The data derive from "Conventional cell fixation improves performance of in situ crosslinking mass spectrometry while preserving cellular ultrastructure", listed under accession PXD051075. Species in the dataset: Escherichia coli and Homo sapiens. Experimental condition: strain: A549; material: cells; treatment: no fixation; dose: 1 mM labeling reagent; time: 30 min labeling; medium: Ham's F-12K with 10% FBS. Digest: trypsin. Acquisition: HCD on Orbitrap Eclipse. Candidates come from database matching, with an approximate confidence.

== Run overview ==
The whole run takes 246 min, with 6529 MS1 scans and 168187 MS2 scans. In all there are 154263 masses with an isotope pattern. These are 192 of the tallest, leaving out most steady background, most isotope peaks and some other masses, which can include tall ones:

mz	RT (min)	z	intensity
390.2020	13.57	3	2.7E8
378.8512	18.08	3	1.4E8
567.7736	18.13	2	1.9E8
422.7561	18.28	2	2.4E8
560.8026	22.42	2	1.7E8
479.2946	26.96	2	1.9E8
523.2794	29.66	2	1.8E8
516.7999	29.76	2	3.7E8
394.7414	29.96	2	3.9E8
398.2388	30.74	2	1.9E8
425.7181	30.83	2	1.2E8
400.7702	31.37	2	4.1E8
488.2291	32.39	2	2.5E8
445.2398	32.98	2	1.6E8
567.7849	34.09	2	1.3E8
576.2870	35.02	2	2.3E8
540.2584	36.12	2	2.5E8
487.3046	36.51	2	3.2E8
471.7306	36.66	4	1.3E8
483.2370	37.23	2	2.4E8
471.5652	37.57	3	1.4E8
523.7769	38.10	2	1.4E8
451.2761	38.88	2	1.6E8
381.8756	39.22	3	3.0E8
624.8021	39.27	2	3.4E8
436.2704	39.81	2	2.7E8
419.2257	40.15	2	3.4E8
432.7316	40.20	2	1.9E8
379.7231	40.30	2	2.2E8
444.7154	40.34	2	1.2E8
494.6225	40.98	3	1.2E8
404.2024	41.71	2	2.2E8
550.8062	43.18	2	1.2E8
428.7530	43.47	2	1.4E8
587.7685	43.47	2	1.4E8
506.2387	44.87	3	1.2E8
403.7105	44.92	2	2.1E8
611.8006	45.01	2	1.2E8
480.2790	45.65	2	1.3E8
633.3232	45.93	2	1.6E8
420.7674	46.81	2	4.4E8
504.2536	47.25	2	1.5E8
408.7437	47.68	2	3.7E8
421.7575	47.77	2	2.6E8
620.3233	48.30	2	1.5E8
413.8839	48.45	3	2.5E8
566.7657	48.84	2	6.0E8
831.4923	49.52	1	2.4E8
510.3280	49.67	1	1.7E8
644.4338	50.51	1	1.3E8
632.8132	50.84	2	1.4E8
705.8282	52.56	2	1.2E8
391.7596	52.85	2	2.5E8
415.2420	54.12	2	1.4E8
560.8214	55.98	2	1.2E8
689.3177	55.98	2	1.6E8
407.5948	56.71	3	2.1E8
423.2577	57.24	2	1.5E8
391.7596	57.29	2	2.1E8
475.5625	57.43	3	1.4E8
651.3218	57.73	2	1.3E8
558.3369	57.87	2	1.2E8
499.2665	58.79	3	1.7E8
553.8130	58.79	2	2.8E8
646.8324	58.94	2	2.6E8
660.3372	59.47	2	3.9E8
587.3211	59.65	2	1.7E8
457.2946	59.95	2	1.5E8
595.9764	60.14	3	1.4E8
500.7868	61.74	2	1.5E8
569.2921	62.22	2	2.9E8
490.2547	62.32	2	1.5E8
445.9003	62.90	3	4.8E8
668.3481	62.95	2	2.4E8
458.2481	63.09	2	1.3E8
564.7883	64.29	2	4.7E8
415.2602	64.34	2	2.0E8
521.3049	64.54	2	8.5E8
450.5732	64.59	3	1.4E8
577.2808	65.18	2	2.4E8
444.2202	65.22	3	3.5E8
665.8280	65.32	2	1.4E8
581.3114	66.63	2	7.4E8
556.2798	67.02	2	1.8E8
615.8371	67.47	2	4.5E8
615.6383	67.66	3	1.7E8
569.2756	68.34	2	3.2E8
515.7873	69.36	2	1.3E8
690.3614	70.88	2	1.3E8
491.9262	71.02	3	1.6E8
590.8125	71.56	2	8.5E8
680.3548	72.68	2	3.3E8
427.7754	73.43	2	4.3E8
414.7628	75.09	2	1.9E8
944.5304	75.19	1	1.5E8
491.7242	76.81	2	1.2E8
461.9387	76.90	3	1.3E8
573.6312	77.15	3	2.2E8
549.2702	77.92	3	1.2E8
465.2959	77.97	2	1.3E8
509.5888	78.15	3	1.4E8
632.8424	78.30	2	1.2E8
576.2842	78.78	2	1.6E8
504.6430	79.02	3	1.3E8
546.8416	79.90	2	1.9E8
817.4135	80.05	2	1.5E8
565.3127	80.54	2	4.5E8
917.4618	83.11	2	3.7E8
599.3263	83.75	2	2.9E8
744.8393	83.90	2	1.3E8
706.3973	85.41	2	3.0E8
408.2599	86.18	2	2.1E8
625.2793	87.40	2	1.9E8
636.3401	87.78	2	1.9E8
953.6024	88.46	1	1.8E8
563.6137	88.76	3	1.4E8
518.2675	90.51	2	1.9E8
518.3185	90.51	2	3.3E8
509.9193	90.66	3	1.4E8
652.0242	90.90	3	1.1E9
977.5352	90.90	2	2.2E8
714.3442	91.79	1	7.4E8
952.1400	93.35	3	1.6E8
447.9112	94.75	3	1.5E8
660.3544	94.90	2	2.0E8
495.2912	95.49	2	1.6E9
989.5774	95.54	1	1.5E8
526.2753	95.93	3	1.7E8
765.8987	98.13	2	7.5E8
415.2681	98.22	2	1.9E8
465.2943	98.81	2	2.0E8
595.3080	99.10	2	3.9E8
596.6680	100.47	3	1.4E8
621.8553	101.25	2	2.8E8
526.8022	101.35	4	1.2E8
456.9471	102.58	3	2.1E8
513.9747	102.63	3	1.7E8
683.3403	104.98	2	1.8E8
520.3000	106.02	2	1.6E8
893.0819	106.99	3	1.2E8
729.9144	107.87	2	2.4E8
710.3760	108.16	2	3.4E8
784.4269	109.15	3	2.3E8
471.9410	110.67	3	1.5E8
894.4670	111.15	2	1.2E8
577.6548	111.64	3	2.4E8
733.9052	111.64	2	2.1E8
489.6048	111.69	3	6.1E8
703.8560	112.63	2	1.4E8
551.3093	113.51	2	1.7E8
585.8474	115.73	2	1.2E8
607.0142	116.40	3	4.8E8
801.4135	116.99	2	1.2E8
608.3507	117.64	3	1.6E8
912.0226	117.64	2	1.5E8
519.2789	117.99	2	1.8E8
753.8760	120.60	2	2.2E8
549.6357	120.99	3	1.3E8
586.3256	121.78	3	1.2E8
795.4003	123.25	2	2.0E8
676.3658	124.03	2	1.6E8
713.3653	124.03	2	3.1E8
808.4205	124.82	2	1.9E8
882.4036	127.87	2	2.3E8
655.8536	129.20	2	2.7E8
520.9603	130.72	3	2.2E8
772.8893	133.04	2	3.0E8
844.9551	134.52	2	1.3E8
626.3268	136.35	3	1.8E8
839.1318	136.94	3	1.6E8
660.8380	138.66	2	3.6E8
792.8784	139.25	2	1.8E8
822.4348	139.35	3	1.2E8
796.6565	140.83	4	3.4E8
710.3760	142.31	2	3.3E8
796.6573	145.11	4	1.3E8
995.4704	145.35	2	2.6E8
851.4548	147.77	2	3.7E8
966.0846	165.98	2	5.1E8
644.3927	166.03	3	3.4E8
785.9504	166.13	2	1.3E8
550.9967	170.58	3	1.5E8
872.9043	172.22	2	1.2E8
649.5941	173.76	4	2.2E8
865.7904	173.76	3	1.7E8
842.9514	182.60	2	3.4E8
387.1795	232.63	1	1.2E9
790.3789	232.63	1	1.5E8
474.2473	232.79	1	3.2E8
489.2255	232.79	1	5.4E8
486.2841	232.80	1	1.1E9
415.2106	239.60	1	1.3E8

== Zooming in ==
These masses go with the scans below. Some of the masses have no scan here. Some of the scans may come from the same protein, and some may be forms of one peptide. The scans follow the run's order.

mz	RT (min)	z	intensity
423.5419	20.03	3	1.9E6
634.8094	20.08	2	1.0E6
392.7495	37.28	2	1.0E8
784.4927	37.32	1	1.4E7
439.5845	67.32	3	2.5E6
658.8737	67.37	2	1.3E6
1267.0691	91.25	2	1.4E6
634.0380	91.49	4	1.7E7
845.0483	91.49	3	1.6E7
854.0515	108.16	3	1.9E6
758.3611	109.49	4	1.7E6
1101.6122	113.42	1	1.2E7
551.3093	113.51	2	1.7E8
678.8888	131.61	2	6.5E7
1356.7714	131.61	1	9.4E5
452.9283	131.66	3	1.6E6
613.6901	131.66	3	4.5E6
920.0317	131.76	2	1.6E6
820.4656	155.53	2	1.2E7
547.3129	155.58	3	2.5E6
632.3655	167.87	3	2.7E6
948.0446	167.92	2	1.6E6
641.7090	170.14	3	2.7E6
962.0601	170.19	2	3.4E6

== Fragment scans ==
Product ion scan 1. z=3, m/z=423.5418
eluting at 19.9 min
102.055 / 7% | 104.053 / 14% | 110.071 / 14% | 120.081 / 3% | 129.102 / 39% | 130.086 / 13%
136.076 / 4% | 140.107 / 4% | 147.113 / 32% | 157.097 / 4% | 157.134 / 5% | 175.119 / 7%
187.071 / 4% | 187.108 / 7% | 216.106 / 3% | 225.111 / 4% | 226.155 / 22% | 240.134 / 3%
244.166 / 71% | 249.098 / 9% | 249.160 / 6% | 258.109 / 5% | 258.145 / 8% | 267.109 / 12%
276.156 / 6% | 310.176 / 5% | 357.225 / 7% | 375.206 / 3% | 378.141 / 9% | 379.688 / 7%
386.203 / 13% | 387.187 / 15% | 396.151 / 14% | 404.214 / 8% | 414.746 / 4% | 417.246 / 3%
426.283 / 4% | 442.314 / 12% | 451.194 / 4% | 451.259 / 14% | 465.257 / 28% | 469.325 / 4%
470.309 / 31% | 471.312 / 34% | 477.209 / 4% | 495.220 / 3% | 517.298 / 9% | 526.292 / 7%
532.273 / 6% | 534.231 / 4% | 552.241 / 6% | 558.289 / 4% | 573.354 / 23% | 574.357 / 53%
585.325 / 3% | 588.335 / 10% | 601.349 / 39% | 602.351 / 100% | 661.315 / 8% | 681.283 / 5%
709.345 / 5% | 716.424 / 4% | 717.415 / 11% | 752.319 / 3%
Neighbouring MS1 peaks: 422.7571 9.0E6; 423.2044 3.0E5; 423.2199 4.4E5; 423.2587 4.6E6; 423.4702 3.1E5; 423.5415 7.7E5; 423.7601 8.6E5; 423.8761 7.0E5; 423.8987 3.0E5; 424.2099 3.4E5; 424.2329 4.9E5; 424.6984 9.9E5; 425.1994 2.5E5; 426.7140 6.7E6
Annotated peaks:
102.055,a_1
110.071,imm(H)
129.102,y_1-H2O
130.086,y_1-NH3
147.113,y_1
249.098,b_2-H2O
258.109,internal GEA
258.145,y_2-H2O
267.109,b_2
276.156,y_2
378.141,b_3-H2O
386.203,y_3-H2O
387.187,y_3-NH3
396.151,b_3
404.214,y_3
477.209,b_4-H2O
495.220,b_4
517.298,y_4
534.231,b_5-H2O
552.241,b_5
588.335,y_5
681.283,b_6
752.319,b_7
Likeliest peptide: EHEVGEAIQEK
Confidence: 0.99
Other candidates: none found

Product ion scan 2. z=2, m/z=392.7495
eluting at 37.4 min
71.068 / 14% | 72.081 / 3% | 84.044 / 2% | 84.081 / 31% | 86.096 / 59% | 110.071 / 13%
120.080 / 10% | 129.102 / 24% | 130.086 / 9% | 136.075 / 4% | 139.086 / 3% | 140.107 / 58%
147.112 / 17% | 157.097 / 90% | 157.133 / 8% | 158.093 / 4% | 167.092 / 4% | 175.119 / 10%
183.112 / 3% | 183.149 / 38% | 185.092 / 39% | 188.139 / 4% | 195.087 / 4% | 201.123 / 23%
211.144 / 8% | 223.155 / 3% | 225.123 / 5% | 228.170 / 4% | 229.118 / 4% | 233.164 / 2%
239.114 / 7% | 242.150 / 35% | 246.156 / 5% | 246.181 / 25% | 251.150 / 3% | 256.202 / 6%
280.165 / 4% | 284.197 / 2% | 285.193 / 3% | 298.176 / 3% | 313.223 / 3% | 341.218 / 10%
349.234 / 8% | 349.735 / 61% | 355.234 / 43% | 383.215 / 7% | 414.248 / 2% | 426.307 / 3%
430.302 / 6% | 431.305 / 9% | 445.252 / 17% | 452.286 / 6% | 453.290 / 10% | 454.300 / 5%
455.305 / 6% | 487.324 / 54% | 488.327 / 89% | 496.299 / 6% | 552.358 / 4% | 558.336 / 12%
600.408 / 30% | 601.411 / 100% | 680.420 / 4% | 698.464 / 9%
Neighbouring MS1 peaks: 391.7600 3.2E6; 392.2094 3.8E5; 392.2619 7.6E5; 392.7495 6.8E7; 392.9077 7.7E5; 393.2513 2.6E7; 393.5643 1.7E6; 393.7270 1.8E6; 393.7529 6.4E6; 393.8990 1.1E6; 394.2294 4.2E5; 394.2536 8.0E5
Annotated peaks:
72.081,imm(V)
84.081,imm(K-NH3)
86.096,imm(L/I)
129.102,y_1-H2O
130.086,y_1-NH3
147.112,y_1
157.097,a_2
185.092,b_2
228.170,y_2-H2O
246.181,y_2
280.165,b_3-H2O
298.176,b_3
341.218,internal GK[Propionyl]V
349.234,y_6++
355.234,internal LGK[Propionyl]
430.302,y_3
452.286,internal PLGK[Propionyl]
454.300,internal LGK[Propionyl]V
487.324,y_4
600.408,y_5
Likeliest peptide: SPLGK[Propionyl]VK
Confidence: 0.90
Other candidates: none found

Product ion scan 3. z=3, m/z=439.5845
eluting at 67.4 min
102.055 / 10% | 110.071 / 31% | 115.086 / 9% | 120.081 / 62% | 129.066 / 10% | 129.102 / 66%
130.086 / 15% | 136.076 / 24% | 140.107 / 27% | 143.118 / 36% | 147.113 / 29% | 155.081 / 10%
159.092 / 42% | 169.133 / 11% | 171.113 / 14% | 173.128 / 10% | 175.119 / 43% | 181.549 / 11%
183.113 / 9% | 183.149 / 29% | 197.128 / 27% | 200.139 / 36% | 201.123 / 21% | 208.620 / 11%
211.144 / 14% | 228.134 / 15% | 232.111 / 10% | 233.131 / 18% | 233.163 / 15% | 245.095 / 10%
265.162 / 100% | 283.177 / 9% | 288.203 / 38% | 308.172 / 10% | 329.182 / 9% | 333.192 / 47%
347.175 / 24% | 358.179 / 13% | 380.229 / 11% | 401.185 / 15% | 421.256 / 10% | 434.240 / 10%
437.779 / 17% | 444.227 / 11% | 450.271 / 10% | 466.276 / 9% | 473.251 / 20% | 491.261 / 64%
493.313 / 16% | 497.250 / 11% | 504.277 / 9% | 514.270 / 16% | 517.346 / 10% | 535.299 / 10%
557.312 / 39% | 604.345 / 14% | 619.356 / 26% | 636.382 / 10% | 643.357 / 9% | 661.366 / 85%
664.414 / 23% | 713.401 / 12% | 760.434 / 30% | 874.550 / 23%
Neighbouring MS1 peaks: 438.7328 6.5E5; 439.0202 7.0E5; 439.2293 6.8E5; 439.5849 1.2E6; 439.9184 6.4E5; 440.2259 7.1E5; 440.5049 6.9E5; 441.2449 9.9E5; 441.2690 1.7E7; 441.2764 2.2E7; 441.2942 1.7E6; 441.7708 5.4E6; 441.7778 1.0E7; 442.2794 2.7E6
Annotated peaks:
129.102,y_1-H2O
130.086,y_1-NH3
147.113,y_1
159.092,imm(W)
183.113,b_2-NH3
200.139,b_2
208.620,y_3-H2O++
228.134,internal GLG
283.177,b_3-CH4SO
329.182,internal GLGT
333.192,y_2
347.175,b_3
358.179,internal M[Oxidation]PI
380.229,b_4-CH4SO
434.240,y_3
444.227,b_4
473.251,y_4-H2O
491.261,y_4
493.313,b_5-CH4SO
557.312,b_5
604.345,y_5
643.357,y_6-H2O
661.366,y_6
713.401,b_7
760.434,y_7
Likeliest peptide: AKM[Oxidation]PIVGLGTWK
Confidence: 0.99
Other candidates: none found

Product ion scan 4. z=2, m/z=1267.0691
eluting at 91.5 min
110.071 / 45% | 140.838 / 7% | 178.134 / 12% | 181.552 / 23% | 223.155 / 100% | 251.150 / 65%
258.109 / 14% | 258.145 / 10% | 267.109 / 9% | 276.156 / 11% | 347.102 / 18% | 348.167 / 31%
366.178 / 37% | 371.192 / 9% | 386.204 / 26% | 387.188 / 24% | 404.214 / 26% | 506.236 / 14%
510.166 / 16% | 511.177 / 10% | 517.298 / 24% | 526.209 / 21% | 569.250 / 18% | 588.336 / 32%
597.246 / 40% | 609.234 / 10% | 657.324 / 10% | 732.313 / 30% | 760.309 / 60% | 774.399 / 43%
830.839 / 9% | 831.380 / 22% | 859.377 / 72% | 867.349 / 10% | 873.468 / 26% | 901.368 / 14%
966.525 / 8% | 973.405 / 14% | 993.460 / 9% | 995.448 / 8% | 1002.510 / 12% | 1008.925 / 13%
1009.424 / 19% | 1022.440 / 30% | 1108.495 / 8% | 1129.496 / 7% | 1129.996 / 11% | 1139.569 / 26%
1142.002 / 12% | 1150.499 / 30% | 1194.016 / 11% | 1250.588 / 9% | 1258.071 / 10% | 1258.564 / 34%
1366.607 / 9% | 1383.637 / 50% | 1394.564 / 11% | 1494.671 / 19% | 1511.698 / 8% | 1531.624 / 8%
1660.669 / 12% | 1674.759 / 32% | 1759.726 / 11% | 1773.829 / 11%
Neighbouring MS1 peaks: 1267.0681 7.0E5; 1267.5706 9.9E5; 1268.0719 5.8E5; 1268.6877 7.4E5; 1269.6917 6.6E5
Compared with scan 1, this peptide measures about 1264.52 Da heavier. The peaks in common include scan 1's y_2, y_3, y_4 and y_5. Shifted by that mass: scan 1's b_2 to 1531.624 (b_12 here), b_3 to 1660.669 (b_13 here), b_4 to 1759.726 (b_14 here).
Annotated peaks:
110.071,imm(H)
223.155,a_2
251.150,b_2
258.109,internal QE
258.145,y_2-H2O
267.109,internal EH
276.156,y_2
347.102,internal DC[Carbamidomethyl]A
348.167,b_3-H2O
366.178,b_3
371.192,internal IQE
386.204,y_3-H2O
387.188,y_3-NH3
404.214,y_3
510.166,internal DC[Carbamidomethyl]AY
511.177,internal N[Deamidated]EHE
517.298,y_4
526.209,b_4
569.250,a_5
588.336,y_5
597.246,b_5
732.313,a_6
760.309,b_6
774.399,y_7
830.839,b_13++
831.380,a_7
859.377,b_7
873.468,y_8
973.405,b_16++
1002.510,y_9
1008.925,b_17++
1009.424,b_17++ 13C
1022.440,b_8
1129.496,b_19++
1129.996,b_19++ 13C
1139.569,y_10
1142.002,y_19++
1150.499,b_9
1194.016,b_20++
1258.071,precursor-H2O++
1258.564,precursor-NH3++
1366.607,y_12-NH3
1383.637,y_12
1394.564,b_11
1494.671,y_13-NH3
1511.698,y_13
1531.624,b_12
1660.669,b_13
1674.759,y_14
1759.726,b_14
1773.829,y_15
Likeliest peptide: HIDC[Carbamidomethyl]AYVYQN[Deamidated]EHEVGEAIQEK
Confidence: 0.90
Other candidates: none found

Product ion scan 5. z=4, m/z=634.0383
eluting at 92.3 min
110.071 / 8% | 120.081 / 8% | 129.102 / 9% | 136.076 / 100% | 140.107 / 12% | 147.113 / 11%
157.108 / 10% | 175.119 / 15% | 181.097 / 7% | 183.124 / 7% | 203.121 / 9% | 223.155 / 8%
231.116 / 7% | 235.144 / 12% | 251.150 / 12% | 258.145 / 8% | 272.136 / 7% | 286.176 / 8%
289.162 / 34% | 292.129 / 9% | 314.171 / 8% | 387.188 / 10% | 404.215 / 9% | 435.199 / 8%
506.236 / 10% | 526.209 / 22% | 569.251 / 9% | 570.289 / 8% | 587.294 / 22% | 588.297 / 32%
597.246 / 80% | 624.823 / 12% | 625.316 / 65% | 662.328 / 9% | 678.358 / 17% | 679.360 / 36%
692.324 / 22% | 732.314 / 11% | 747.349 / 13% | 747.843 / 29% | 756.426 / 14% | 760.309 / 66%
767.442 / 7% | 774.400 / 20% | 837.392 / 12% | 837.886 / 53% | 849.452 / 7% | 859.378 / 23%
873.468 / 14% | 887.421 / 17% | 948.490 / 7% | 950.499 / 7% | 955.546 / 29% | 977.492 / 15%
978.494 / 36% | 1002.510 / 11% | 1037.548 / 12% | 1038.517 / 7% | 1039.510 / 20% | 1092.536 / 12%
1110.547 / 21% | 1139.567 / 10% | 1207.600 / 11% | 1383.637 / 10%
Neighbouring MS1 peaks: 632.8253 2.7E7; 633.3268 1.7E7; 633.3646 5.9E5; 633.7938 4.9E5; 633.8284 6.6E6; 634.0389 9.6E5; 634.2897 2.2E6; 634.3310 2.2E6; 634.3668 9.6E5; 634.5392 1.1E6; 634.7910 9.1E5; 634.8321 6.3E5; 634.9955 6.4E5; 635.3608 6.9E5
The same neutral mass as scan 4, at another charge. Recurring here: that scan's b_6, b_7, y_3, y_7, y_8, y_9, y_10 and y_12.
Annotated peaks:
110.071,imm(H)
129.102,y_1-H2O
136.076,imm(Y)
147.113,y_1
223.155,a_2
251.150,b_2
258.145,y_2-H2O
292.129,internal YQ
314.171,internal EAI
387.188,y_3-NH3
404.215,y_3
526.209,b_4
569.251,a_5
570.289,y_10++
597.246,b_5
692.324,y_12++
732.314,a_6
747.349,y_13-H2O++
747.843,y_13-NH3++
760.309,b_6
774.400,y_7
837.886,y_14++
859.378,b_7
873.468,y_8
887.421,y_15++
1002.510,y_9
1139.567,y_10
1383.637,y_12
Likeliest peptide: HIDC[Carbamidomethyl]AYVYQN[Deamidated]EHEVGEAIQEK
Confidence: 0.95
Other candidates: none found

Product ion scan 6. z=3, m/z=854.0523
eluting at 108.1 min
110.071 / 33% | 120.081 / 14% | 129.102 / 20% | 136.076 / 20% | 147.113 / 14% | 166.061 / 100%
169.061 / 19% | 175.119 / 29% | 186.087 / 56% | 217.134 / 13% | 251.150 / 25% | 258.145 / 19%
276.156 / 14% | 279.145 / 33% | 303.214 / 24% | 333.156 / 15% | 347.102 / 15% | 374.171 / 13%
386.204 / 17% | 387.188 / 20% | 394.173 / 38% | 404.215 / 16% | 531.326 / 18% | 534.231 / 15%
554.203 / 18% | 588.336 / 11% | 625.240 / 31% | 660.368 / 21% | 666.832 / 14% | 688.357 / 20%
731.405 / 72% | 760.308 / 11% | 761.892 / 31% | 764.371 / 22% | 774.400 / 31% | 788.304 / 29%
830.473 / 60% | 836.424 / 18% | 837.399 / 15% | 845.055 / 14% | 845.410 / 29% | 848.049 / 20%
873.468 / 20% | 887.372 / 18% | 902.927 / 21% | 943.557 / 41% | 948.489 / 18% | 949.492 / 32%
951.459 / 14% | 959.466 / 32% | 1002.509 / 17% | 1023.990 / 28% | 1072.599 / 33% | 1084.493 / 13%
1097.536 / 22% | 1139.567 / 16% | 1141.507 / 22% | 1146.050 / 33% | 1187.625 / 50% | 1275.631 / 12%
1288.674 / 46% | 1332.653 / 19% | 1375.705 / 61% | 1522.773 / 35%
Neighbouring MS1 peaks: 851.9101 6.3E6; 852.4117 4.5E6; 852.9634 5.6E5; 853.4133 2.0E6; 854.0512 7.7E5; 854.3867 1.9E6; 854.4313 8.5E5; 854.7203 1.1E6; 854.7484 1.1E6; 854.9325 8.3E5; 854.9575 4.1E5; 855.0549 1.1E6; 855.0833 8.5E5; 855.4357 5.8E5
Compared with scan 5, this peptide measures about 27.01 Da heavier. Shared peaks include that scan's y_1, y_3, y_7, y_8, y_9 and y_10.
Annotated peaks:
110.071,imm(H)
129.102,y_1-H2O
136.076,imm(Y)
147.113,y_1
166.061,b_1
251.150,a_2
258.145,y_2-H2O
276.156,y_2
279.145,b_2
347.102,internal DC[Carbamidomethyl]A
386.204,y_3-H2O
387.188,y_3-NH3
394.173,b_3
404.215,y_3
554.203,b_4
588.336,y_5
625.240,b_5
760.308,a_6
774.400,y_7
788.304,b_6
837.399,y_14++
848.049,precursor-H2O+++
873.468,y_8
887.372,b_7
1002.509,y_9
1139.567,y_10
1141.507,y_19++
Likeliest peptide: [Formyl]-HIDC[Carbamidomethyl]AYVYQNEHEVGEAIQEK
Confidence: 0.90
Other candidates: none found

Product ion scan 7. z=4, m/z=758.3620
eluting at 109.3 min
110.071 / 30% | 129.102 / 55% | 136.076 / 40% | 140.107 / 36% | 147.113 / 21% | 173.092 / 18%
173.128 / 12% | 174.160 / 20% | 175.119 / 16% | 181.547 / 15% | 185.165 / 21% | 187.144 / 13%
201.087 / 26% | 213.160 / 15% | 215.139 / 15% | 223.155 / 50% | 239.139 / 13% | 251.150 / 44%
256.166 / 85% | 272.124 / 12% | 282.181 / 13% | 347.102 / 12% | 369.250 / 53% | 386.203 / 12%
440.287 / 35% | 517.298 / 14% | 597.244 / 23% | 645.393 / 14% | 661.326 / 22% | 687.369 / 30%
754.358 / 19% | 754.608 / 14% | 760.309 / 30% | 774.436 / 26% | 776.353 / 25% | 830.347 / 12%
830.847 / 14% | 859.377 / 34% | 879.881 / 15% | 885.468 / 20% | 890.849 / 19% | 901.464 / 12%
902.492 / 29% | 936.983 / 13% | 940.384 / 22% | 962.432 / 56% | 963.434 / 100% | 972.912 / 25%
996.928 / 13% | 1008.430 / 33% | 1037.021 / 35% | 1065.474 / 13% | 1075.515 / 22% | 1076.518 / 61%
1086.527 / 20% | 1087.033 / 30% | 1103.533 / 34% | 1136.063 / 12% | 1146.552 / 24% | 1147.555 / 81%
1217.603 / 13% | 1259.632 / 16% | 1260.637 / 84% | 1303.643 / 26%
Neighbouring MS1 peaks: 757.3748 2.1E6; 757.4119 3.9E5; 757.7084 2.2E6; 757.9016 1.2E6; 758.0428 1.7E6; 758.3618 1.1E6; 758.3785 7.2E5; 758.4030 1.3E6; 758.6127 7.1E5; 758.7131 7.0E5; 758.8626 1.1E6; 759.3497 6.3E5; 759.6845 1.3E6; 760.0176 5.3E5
Compared with scan 5, the neutral mass is about 497.29 Da heavier. Recurring here: scan 5's b_2, b_5, b_6, b_7 and y_1. Shifted by that mass, divided by the ion's charge: scan 5's y_14++ to 1086.527 (y_18++ here), y_15++ to 1136.063 (y_19++ here).
Annotated peaks:
110.071,imm(H)
129.102,y_1-H2O
136.076,imm(Y)
147.113,y_1
223.155,a_2
251.150,b_2
347.102,internal DC[Carbamidomethyl]A
386.203,y_3-H2O
517.298,y_4
597.244,b_5
645.393,y_5
760.309,b_6
774.436,y_6
830.347,b_13++
830.847,b_13++ 13C
859.377,b_7
879.881,b_14++
885.468,y_7-NH3
902.492,y_7
972.912,b_16++
1008.430,b_17++
1086.527,y_18++
1087.033,y_18++ 13C
1136.063,y_19++
1217.603,y_20++
Likeliest peptide: HIDC[Carbamidomethyl]AYVYQNEHEVGEAIQEKIQEK
Confidence: 0.99
Other candidates: none found

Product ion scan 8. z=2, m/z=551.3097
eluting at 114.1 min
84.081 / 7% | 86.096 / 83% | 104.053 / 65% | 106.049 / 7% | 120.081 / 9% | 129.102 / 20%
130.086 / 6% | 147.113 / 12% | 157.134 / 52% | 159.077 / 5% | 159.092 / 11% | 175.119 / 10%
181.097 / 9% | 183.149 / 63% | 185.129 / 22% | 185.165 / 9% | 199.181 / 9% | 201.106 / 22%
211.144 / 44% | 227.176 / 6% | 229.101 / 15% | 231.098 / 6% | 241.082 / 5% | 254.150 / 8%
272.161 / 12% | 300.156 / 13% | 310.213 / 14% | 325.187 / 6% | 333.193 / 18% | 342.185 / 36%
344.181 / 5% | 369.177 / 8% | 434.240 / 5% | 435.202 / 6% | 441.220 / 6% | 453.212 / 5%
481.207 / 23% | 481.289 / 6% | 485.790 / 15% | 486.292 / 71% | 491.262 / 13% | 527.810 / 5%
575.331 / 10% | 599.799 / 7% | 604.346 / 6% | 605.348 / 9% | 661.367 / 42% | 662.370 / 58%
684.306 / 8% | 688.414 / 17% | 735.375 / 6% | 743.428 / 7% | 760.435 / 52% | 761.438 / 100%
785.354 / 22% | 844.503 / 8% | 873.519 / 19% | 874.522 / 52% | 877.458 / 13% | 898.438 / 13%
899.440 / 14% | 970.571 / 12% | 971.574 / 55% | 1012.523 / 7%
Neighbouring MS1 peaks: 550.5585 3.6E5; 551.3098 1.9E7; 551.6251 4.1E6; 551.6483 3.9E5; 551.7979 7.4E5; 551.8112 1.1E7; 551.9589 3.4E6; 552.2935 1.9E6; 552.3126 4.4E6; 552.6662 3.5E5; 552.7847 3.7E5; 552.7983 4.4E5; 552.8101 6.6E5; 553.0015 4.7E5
Relative to scan 3, this peptide measures about 215.13 Da lighter. Recurring here: scan 3's y_1, y_2, y_3, y_4, y_5, y_6 and y_7. Moved by the same mass: that scan's b_4 to 229.101 (b_2 here), b_5 to 342.185 (b_3 here).
Annotated peaks:
84.081,imm(K-NH3)
86.096,imm(L/I)
104.053,imm(M)
129.102,y_1-H2O
130.086,y_1-NH3
147.113,y_1
159.092,imm(W)
201.106,a_2
229.101,b_2
310.213,internal PIV
333.193,y_2
342.185,b_3
434.240,y_3
485.790,y_9++
491.262,y_4
604.346,y_5
661.367,y_6
760.435,y_7
873.519,y_8
970.571,y_9
Likeliest peptide: MPIVGLGTWK
Confidence: 0.99
Other candidates: none found
Probable second peptide in the scan: ALSAIADLLTNEHER, charge 3, m/z 551.62; its peaks: y_1 175.119, b_2 185.129, b_3 272.161, y_3 441.220, y_5 684.306, y_6 785.354, y_7 898.438

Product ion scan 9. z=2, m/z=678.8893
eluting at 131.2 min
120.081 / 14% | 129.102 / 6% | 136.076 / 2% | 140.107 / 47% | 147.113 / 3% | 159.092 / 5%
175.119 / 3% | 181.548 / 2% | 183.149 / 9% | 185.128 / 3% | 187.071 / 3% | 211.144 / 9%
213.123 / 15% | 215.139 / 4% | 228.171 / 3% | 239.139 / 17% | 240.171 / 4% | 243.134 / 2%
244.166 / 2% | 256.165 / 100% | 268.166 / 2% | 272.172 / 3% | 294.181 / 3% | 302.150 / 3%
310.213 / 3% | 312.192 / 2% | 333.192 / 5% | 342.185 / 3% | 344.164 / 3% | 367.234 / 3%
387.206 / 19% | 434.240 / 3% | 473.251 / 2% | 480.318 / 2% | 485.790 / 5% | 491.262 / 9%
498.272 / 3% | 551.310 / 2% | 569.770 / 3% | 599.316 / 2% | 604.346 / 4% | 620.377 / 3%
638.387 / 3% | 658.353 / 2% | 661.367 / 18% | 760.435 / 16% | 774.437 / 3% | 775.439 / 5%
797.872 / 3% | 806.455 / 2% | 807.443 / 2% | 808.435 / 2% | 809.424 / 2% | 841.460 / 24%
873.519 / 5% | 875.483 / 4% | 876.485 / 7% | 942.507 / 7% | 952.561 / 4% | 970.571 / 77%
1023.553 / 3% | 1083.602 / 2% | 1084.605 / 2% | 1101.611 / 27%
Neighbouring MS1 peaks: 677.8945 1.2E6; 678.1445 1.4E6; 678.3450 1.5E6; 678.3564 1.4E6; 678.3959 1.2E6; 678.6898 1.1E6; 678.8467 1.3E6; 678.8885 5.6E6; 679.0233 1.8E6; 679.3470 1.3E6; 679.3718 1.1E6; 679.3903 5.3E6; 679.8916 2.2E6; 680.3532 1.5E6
Against scan 3, the neutral mass is about 40.03 Da heavier. The peaks in common include scan 3's y_1, y_2, y_3, y_4, y_5, y_6 and y_7. Moved by the same mass: that scan's b_3 to 387.206.
Annotated peaks:
129.102,y_1-H2O
147.113,y_1
159.092,imm(W)
183.149,internal PI-CO
211.144,internal PI
228.171,a_2
239.139,b_2-NH3
256.165,b_2
310.213,internal PIV
333.192,y_2
342.185,internal MPI
367.234,internal PIVG
387.206,b_3
434.240,y_3
473.251,y_4-H2O
480.318,internal PIVGL
485.790,y_9++
491.262,y_4
551.310,y_10++
604.346,y_5
661.367,y_6
760.435,y_7
873.519,y_8
952.561,y_9-H2O
970.571,y_9
1083.602,y_10-H2O
1084.605,y_10-H2O 13C
1101.611,y_10
Likeliest peptide: AK[Propionyl]MPIVGLGTWK
Confidence: 0.90
Other candidates: none found

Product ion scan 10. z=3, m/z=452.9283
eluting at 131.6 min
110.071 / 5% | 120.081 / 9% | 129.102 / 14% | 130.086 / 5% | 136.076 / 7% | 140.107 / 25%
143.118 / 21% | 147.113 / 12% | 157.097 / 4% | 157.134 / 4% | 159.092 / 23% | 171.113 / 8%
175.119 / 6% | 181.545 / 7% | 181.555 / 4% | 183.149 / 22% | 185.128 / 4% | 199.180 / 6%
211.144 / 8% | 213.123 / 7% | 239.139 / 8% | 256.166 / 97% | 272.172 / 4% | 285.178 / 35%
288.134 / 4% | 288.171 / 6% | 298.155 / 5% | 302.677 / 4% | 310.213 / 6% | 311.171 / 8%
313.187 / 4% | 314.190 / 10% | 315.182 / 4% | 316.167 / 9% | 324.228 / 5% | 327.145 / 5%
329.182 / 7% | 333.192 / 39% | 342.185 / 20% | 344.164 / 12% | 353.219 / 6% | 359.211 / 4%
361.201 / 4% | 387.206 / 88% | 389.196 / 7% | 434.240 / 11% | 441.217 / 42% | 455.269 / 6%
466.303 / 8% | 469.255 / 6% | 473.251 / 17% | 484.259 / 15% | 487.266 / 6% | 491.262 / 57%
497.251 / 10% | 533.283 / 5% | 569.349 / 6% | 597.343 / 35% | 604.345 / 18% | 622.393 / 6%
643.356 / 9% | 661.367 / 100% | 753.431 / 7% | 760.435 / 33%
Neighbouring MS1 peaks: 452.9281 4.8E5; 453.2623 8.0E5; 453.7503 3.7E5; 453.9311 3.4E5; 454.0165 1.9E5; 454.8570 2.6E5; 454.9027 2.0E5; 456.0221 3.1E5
Same neutral mass as scan 9, in a different charge state and at about the same time. The peaks in common include that scan's b_3, y_1, y_2, y_3, y_4, y_5, y_6 and y_7.
Annotated peaks:
129.102,y_1-H2O
130.086,y_1-NH3
143.118,internal GL-CO
147.113,y_1
157.097,internal VG
159.092,imm(W)
171.113,internal GL
183.149,internal PI-CO
211.144,internal PI
239.139,b_2-NH3
256.166,b_2
288.134,internal TW
302.677,y_5++
310.213,internal PIV
315.182,y_2-H2O
316.167,y_2-NH3
329.182,internal GLGT
333.192,y_2
342.185,internal MPI
359.211,a_3
387.206,b_3
434.240,y_3
473.251,y_4-H2O
484.259,b_4
491.262,y_4
569.349,a_5
597.343,b_5
604.345,y_5
643.356,y_6-H2O
661.367,y_6
753.431,b_7
760.435,y_7
Likeliest peptide: AK[Propionyl]MPIVGLGTWK
Confidence: 0.90
Other candidates: none found

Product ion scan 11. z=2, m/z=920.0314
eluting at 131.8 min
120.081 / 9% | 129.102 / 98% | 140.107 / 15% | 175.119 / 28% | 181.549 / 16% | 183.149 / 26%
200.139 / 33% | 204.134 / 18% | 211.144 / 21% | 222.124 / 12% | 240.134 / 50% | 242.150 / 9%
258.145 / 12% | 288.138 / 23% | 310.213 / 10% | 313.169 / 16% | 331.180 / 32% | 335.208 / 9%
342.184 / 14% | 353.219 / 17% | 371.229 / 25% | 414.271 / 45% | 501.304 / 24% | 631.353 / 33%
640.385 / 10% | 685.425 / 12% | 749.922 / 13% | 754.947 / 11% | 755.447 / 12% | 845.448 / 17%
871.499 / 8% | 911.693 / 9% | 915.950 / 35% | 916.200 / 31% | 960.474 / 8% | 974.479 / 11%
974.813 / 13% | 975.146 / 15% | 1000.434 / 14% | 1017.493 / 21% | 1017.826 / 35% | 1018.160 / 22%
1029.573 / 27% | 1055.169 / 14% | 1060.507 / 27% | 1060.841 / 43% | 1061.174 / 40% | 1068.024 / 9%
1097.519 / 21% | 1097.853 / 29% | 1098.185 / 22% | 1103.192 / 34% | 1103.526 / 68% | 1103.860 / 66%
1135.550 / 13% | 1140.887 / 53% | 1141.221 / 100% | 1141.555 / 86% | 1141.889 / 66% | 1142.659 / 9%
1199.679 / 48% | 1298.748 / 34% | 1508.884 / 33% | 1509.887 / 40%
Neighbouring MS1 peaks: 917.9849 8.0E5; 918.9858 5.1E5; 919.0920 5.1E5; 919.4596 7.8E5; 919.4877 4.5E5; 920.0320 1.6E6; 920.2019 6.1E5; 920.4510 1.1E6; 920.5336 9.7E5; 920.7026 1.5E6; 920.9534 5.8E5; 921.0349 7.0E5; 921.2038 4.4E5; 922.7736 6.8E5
Annotated peaks:
129.102,y_1-H2O
200.139,b_2
204.134,y_2
310.213,internal PIV
313.169,b_3-H2O
331.180,b_3
342.184,internal MPI
414.271,y_4
501.304,y_5
640.385,b_6
685.425,y_6
754.947,y_14++
755.447,y_14++ 13C
871.499,y_7
1029.573,y_9
1142.659,y_10
1199.679,y_11
1298.748,y_12
1508.884,y_14
1509.887,y_14 13C
Likeliest peptide: AKMPIVGLGTWK[Propionyl]SPLGK
Confidence: 0.90
Other candidates: none found

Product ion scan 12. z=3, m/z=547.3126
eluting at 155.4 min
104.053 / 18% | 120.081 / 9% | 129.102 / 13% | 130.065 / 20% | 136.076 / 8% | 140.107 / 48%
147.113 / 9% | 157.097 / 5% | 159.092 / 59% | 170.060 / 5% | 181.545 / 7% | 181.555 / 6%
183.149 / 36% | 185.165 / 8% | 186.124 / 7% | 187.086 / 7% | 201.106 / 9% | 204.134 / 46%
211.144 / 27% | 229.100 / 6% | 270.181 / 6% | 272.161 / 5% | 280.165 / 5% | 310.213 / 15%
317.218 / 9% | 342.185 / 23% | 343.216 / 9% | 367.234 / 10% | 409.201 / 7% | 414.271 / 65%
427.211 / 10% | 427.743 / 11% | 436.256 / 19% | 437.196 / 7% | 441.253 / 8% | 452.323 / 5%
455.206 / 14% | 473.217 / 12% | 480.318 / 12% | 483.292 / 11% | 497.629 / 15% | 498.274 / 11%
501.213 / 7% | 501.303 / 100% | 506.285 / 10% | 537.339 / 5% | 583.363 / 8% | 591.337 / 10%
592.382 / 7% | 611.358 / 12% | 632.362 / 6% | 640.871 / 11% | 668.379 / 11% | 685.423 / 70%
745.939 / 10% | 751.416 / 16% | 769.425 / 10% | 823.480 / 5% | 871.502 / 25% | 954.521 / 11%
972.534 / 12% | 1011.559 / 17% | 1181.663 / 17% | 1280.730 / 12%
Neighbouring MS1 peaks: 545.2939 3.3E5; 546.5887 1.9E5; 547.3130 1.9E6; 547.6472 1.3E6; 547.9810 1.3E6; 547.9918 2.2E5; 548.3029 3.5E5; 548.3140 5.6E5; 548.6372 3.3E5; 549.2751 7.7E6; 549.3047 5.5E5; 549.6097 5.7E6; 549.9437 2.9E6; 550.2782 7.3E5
Against scan 11, this peptide measures about 199.13 Da lighter. Recurring here: that scan's y_2, y_4, y_5, y_6 and y_7. Moved by the same mass: scan 11's b_6 to 441.253 (b_4 here).
Annotated peaks:
104.053,imm(M)
129.102,y_1-H2O
147.113,y_1
157.097,internal VG
159.092,imm(W)
183.149,internal PI-CO
186.124,y_2-H2O
201.106,a_2
204.134,y_2
211.144,internal PI
229.100,b_2
270.181,internal IVG
272.161,internal K[Propionyl]S
310.213,internal PIV
317.218,y_3
342.185,b_3
343.216,y_6++
367.234,internal PIVG
414.271,y_4
427.743,y_7-NH3++
436.256,y_7++
441.253,b_4
480.318,internal PIVGL
483.292,y_5-H2O
498.274,b_5
501.303,y_5
506.285,y_9-H2O++
537.339,internal PIVGLG
583.363,a_6
591.337,y_11-H2O++
611.358,b_6
640.871,y_12-H2O++
668.379,b_7
685.423,y_6
745.939,y_14-H2O++
751.416,b_8-H2O
769.425,b_8
871.502,y_7
1011.559,y_9-H2O
1181.663,y_11-H2O
1280.730,y_12-H2O
Likeliest peptide: MPIVGLGTWK[Propionyl]SPLGK
Confidence: 0.90
Other candidates: none found

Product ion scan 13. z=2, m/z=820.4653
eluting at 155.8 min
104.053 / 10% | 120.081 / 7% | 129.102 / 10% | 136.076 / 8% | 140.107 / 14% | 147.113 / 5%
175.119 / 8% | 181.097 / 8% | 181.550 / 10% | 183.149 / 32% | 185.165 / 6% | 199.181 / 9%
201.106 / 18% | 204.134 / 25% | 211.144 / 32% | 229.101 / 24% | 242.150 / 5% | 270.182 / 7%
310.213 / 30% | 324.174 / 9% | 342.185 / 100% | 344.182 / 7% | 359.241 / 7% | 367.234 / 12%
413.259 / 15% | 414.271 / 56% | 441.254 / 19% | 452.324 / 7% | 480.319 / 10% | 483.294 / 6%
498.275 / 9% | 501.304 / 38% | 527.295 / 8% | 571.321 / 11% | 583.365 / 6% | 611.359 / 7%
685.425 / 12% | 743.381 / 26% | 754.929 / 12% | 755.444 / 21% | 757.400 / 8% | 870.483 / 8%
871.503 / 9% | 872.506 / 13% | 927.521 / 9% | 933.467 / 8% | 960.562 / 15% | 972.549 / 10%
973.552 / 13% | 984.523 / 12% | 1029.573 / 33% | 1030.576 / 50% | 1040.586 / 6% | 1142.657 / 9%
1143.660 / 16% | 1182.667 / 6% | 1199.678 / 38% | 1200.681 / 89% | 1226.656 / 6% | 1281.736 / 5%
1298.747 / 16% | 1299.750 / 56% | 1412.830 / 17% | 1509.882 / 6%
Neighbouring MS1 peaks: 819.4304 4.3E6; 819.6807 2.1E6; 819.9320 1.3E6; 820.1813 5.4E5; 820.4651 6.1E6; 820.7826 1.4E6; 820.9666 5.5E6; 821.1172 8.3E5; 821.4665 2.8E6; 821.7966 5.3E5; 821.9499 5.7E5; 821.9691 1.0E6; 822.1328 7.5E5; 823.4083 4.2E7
The same neutral mass as scan 12, in a different charge state and at about the same time. Recurring here: scan 12's b_5, b_6, y_1, y_2, y_4, y_5, y_6 and y_7.
Annotated peaks:
104.053,imm(M)
129.102,y_1-H2O
147.113,y_1
183.149,internal PI-CO
201.106,a_2
204.134,y_2
211.144,internal PI
229.101,b_2
270.182,internal IVG
310.213,internal PIV
324.174,b_3-H2O
342.185,b_3
367.234,internal PIVG
413.259,a_4
414.271,y_4
441.254,b_4
480.319,internal PIVGL
483.294,y_5-H2O
498.275,b_5
501.304,y_5
583.365,a_6
611.359,b_6
685.425,y_6
871.503,y_7
972.549,y_8
1029.573,y_9
1142.657,y_10
1199.678,y_11
1226.656,b_11
1298.747,y_12
Likeliest peptide: MPIVGLGTWK[Propionyl]SPLGK
Confidence: 0.90
Other candidates: none found

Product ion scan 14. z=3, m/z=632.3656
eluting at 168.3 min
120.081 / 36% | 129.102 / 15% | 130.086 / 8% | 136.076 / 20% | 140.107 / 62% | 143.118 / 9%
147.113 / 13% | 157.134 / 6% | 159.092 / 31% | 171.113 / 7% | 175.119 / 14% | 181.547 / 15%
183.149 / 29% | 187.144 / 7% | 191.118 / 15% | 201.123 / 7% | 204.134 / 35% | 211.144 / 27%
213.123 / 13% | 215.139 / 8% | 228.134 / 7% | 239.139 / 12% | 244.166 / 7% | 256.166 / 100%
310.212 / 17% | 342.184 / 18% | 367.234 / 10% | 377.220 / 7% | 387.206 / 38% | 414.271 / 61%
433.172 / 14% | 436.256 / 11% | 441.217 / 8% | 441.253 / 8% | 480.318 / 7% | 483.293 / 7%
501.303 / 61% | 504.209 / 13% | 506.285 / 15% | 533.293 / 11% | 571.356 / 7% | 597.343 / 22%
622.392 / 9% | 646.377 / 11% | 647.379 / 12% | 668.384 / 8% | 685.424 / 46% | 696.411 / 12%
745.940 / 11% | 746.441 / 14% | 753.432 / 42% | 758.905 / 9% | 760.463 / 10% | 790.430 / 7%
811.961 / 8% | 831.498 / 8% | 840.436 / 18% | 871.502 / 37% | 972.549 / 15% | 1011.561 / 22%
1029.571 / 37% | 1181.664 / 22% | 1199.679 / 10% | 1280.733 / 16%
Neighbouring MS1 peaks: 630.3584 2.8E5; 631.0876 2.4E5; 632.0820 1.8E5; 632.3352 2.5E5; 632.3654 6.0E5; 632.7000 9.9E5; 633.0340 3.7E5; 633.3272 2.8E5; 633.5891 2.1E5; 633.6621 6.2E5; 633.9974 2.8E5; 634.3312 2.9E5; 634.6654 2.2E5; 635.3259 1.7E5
Relative to scan 11, this peptide measures about 56.03 Da heavier. Shared peaks include that scan's y_2, y_4, y_5, y_6, y_7, y_9 and y_11. Shifted by that mass: scan 11's b_2 to 256.166, b_3 to 387.206, b_6 to 696.411.
Annotated peaks:
129.102,y_1-H2O
130.086,y_1-NH3
143.118,internal GL-CO
147.113,y_1
159.092,imm(W)
171.113,internal GL
183.149,internal PI-CO
204.134,y_2
211.144,internal PI
228.134,internal GLG
239.139,b_2-NH3
256.166,b_2
310.212,internal PIV
342.184,internal MPI
367.234,internal PIVG
377.220,b_7++
387.206,b_3
414.271,y_4
436.256,y_7++
441.253,internal MPIV
480.318,internal PIVGL
483.293,y_5-H2O
501.303,y_5
506.285,y_9-H2O++
597.343,b_5
685.424,y_6
696.411,b_6
745.940,y_14-H2O++
746.441,y_14-H2O++ 13C
753.432,b_7
871.502,y_7
972.549,y_8
1011.561,y_9-H2O
1029.571,y_9
1181.664,y_11-H2O
1199.679,y_11
1280.733,y_12-H2O
Likeliest peptide: AK[Propionyl]MPIVGLGTWK[Propionyl]SPLGK
Confidence: 0.90
Other candidates: none found

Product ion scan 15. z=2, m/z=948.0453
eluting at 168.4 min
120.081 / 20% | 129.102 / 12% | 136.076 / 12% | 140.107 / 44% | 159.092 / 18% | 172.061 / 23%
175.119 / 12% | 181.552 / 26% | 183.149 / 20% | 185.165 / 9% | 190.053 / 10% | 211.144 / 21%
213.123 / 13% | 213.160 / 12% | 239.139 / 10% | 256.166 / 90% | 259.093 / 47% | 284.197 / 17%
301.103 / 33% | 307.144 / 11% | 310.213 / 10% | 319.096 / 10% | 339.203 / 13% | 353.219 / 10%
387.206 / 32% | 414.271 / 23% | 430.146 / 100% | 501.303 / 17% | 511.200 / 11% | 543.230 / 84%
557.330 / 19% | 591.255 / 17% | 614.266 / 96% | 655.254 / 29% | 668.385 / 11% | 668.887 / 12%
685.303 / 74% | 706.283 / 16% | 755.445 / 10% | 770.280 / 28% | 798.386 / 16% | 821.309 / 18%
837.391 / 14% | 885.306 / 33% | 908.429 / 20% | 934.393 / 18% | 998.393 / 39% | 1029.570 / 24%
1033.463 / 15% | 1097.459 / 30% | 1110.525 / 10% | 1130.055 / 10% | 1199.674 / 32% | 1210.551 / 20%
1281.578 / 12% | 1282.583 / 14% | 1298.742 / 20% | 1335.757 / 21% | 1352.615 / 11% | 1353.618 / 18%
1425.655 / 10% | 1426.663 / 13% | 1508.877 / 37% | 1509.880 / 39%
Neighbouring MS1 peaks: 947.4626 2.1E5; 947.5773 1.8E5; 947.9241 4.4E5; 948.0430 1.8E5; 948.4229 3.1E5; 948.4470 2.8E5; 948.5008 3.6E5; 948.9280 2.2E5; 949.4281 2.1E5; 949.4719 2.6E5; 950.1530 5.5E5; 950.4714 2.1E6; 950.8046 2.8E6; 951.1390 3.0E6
Annotated peaks:
129.102,y_1-H2O
159.092,imm(W)
239.139,b_2-NH3
256.166,b_2
387.206,b_3
414.271,y_4
501.303,y_5
1029.570,y_9
1199.674,y_11
1298.742,y_12
1508.877,y_14
1509.880,y_14 13C
Likeliest peptide: AK[Propionyl]MPIVGLGTWK[Propionyl]SPLGK
Confidence: 0.40
Other candidates: none found

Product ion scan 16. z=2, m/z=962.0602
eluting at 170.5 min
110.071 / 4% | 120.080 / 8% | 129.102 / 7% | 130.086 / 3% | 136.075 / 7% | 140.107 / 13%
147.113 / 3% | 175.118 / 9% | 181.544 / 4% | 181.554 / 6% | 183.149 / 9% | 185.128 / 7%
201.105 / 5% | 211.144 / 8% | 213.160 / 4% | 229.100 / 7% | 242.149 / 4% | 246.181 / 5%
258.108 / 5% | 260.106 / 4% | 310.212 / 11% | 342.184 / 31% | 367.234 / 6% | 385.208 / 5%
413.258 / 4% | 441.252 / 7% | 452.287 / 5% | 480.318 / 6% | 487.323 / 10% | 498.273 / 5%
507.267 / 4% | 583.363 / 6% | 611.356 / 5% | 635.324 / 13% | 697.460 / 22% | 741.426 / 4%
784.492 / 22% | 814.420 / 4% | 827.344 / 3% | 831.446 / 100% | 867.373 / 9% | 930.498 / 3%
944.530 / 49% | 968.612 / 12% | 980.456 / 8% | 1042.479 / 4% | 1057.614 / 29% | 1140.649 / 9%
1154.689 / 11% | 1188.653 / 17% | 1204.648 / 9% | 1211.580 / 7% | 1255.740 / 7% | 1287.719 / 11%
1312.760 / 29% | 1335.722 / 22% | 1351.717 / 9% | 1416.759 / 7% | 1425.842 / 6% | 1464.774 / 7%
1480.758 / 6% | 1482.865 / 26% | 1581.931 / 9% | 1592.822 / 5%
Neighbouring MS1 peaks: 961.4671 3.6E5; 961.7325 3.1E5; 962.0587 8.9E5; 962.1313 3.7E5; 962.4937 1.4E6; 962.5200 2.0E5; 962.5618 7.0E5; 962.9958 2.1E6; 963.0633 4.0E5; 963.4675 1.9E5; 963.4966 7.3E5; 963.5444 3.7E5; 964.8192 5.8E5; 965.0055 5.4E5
Relative to scan 13, the neutral mass is about 283.19 Da heavier. The peaks in common include that scan's b_2, b_3, b_4, b_5, b_6 and y_1. Shifted by that mass: that scan's y_2 to 487.323 (y_4 here), y_4 to 697.460 (y_6 here), y_5 to 784.492 (y_7 here), y_6 to 968.612 (y_8 here), y_7 to 1154.689 (y_9 here).
Annotated peaks:
129.102,y_1-H2O
130.086,y_1-NH3
147.113,y_1
201.105,a_2
229.100,b_2
246.181,y_2
310.212,internal PIV
342.184,b_3
367.234,internal PIVG
413.258,a_4
441.252,b_4
452.287,internal PLGK[Propionyl]
480.318,internal PIVGL
487.323,y_4
498.273,b_5
583.363,a_6
611.356,b_6
697.460,y_6
784.492,y_7
968.612,y_8
1154.689,y_9
1255.740,y_10
1312.760,y_11
1425.842,y_12
1482.865,y_13
1581.931,y_14
Likeliest peptide: MPIVGLGTWK[Propionyl]SPLGK[Propionyl]VK
Confidence: 0.90
Other candidates: none found

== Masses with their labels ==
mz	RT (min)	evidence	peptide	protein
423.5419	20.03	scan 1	EHEVGEAIQEK	AKR1B10
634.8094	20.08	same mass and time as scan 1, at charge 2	EHEVGEAIQEK	AKR1B10
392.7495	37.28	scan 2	SPLGK[Propionyl]VK	AKR1B10
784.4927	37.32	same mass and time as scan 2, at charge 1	SPLGK[Propionyl]VK	AKR1B10
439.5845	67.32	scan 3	AKM[Oxidation]PIVGLGTWK	AKR1B10
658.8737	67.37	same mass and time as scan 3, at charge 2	AKM[Oxidation]PIVGLGTWK	AKR1B10
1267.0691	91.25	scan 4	HIDC[Carbamidomethyl]AYVYQN[Deamidated]EHEVGEAIQEK	AKR1B10
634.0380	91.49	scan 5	HIDC[Carbamidomethyl]AYVYQN[Deamidated]EHEVGEAIQEK	AKR1B10
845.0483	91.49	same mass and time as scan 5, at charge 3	HIDC[Carbamidomethyl]AYVYQN[Deamidated]EHEVGEAIQEK	AKR1B10
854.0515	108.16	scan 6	[Formyl]-HIDC[Carbamidomethyl]AYVYQNEHEVGEAIQEK	AKR1B10
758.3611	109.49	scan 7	HIDC[Carbamidomethyl]AYVYQNEHEVGEAIQEKIQEK	AKR1B10
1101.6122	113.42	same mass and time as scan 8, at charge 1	MPIVGLGTWK	AKR1B10
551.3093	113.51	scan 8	MPIVGLGTWK	AKR1B10
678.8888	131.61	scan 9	AK[Propionyl]MPIVGLGTWK	AKR1B10
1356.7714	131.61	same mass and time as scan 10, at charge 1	AK[Propionyl]MPIVGLGTWK	AKR1B10
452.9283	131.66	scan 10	AK[Propionyl]MPIVGLGTWK	AKR1B10
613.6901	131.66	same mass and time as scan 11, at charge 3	AKMPIVGLGTWK[Propionyl]SPLGK	AKR1B10
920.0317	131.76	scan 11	AKMPIVGLGTWK[Propionyl]SPLGK	AKR1B10
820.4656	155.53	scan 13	MPIVGLGTWK[Propionyl]SPLGK	AKR1B10
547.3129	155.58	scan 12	MPIVGLGTWK[Propionyl]SPLGK	AKR1B10
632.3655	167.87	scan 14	AK[Propionyl]MPIVGLGTWK[Propionyl]SPLGK	AKR1B10
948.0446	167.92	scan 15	AK[Propionyl]MPIVGLGTWK[Propionyl]SPLGK (only a guess)	AKR1B10, if the peptide is right
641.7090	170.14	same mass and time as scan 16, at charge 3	MPIVGLGTWK[Propionyl]SPLGK[Propionyl]VK	AKR1B10
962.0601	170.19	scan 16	MPIVGLGTWK[Propionyl]SPLGK[Propionyl]VK	AKR1B10

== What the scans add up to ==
- Scans 1, 2, 3, 4, 5, 6, 7, 8, 9, 10, 11, 12, 13, 14 and 16: 9 peptides of Aldo-keto reductase family 1 member B10 (AKR1B10, O60218). These scans cover residues 11-29 and 42-66 of its 316 residues. Scan 15 may belong here too.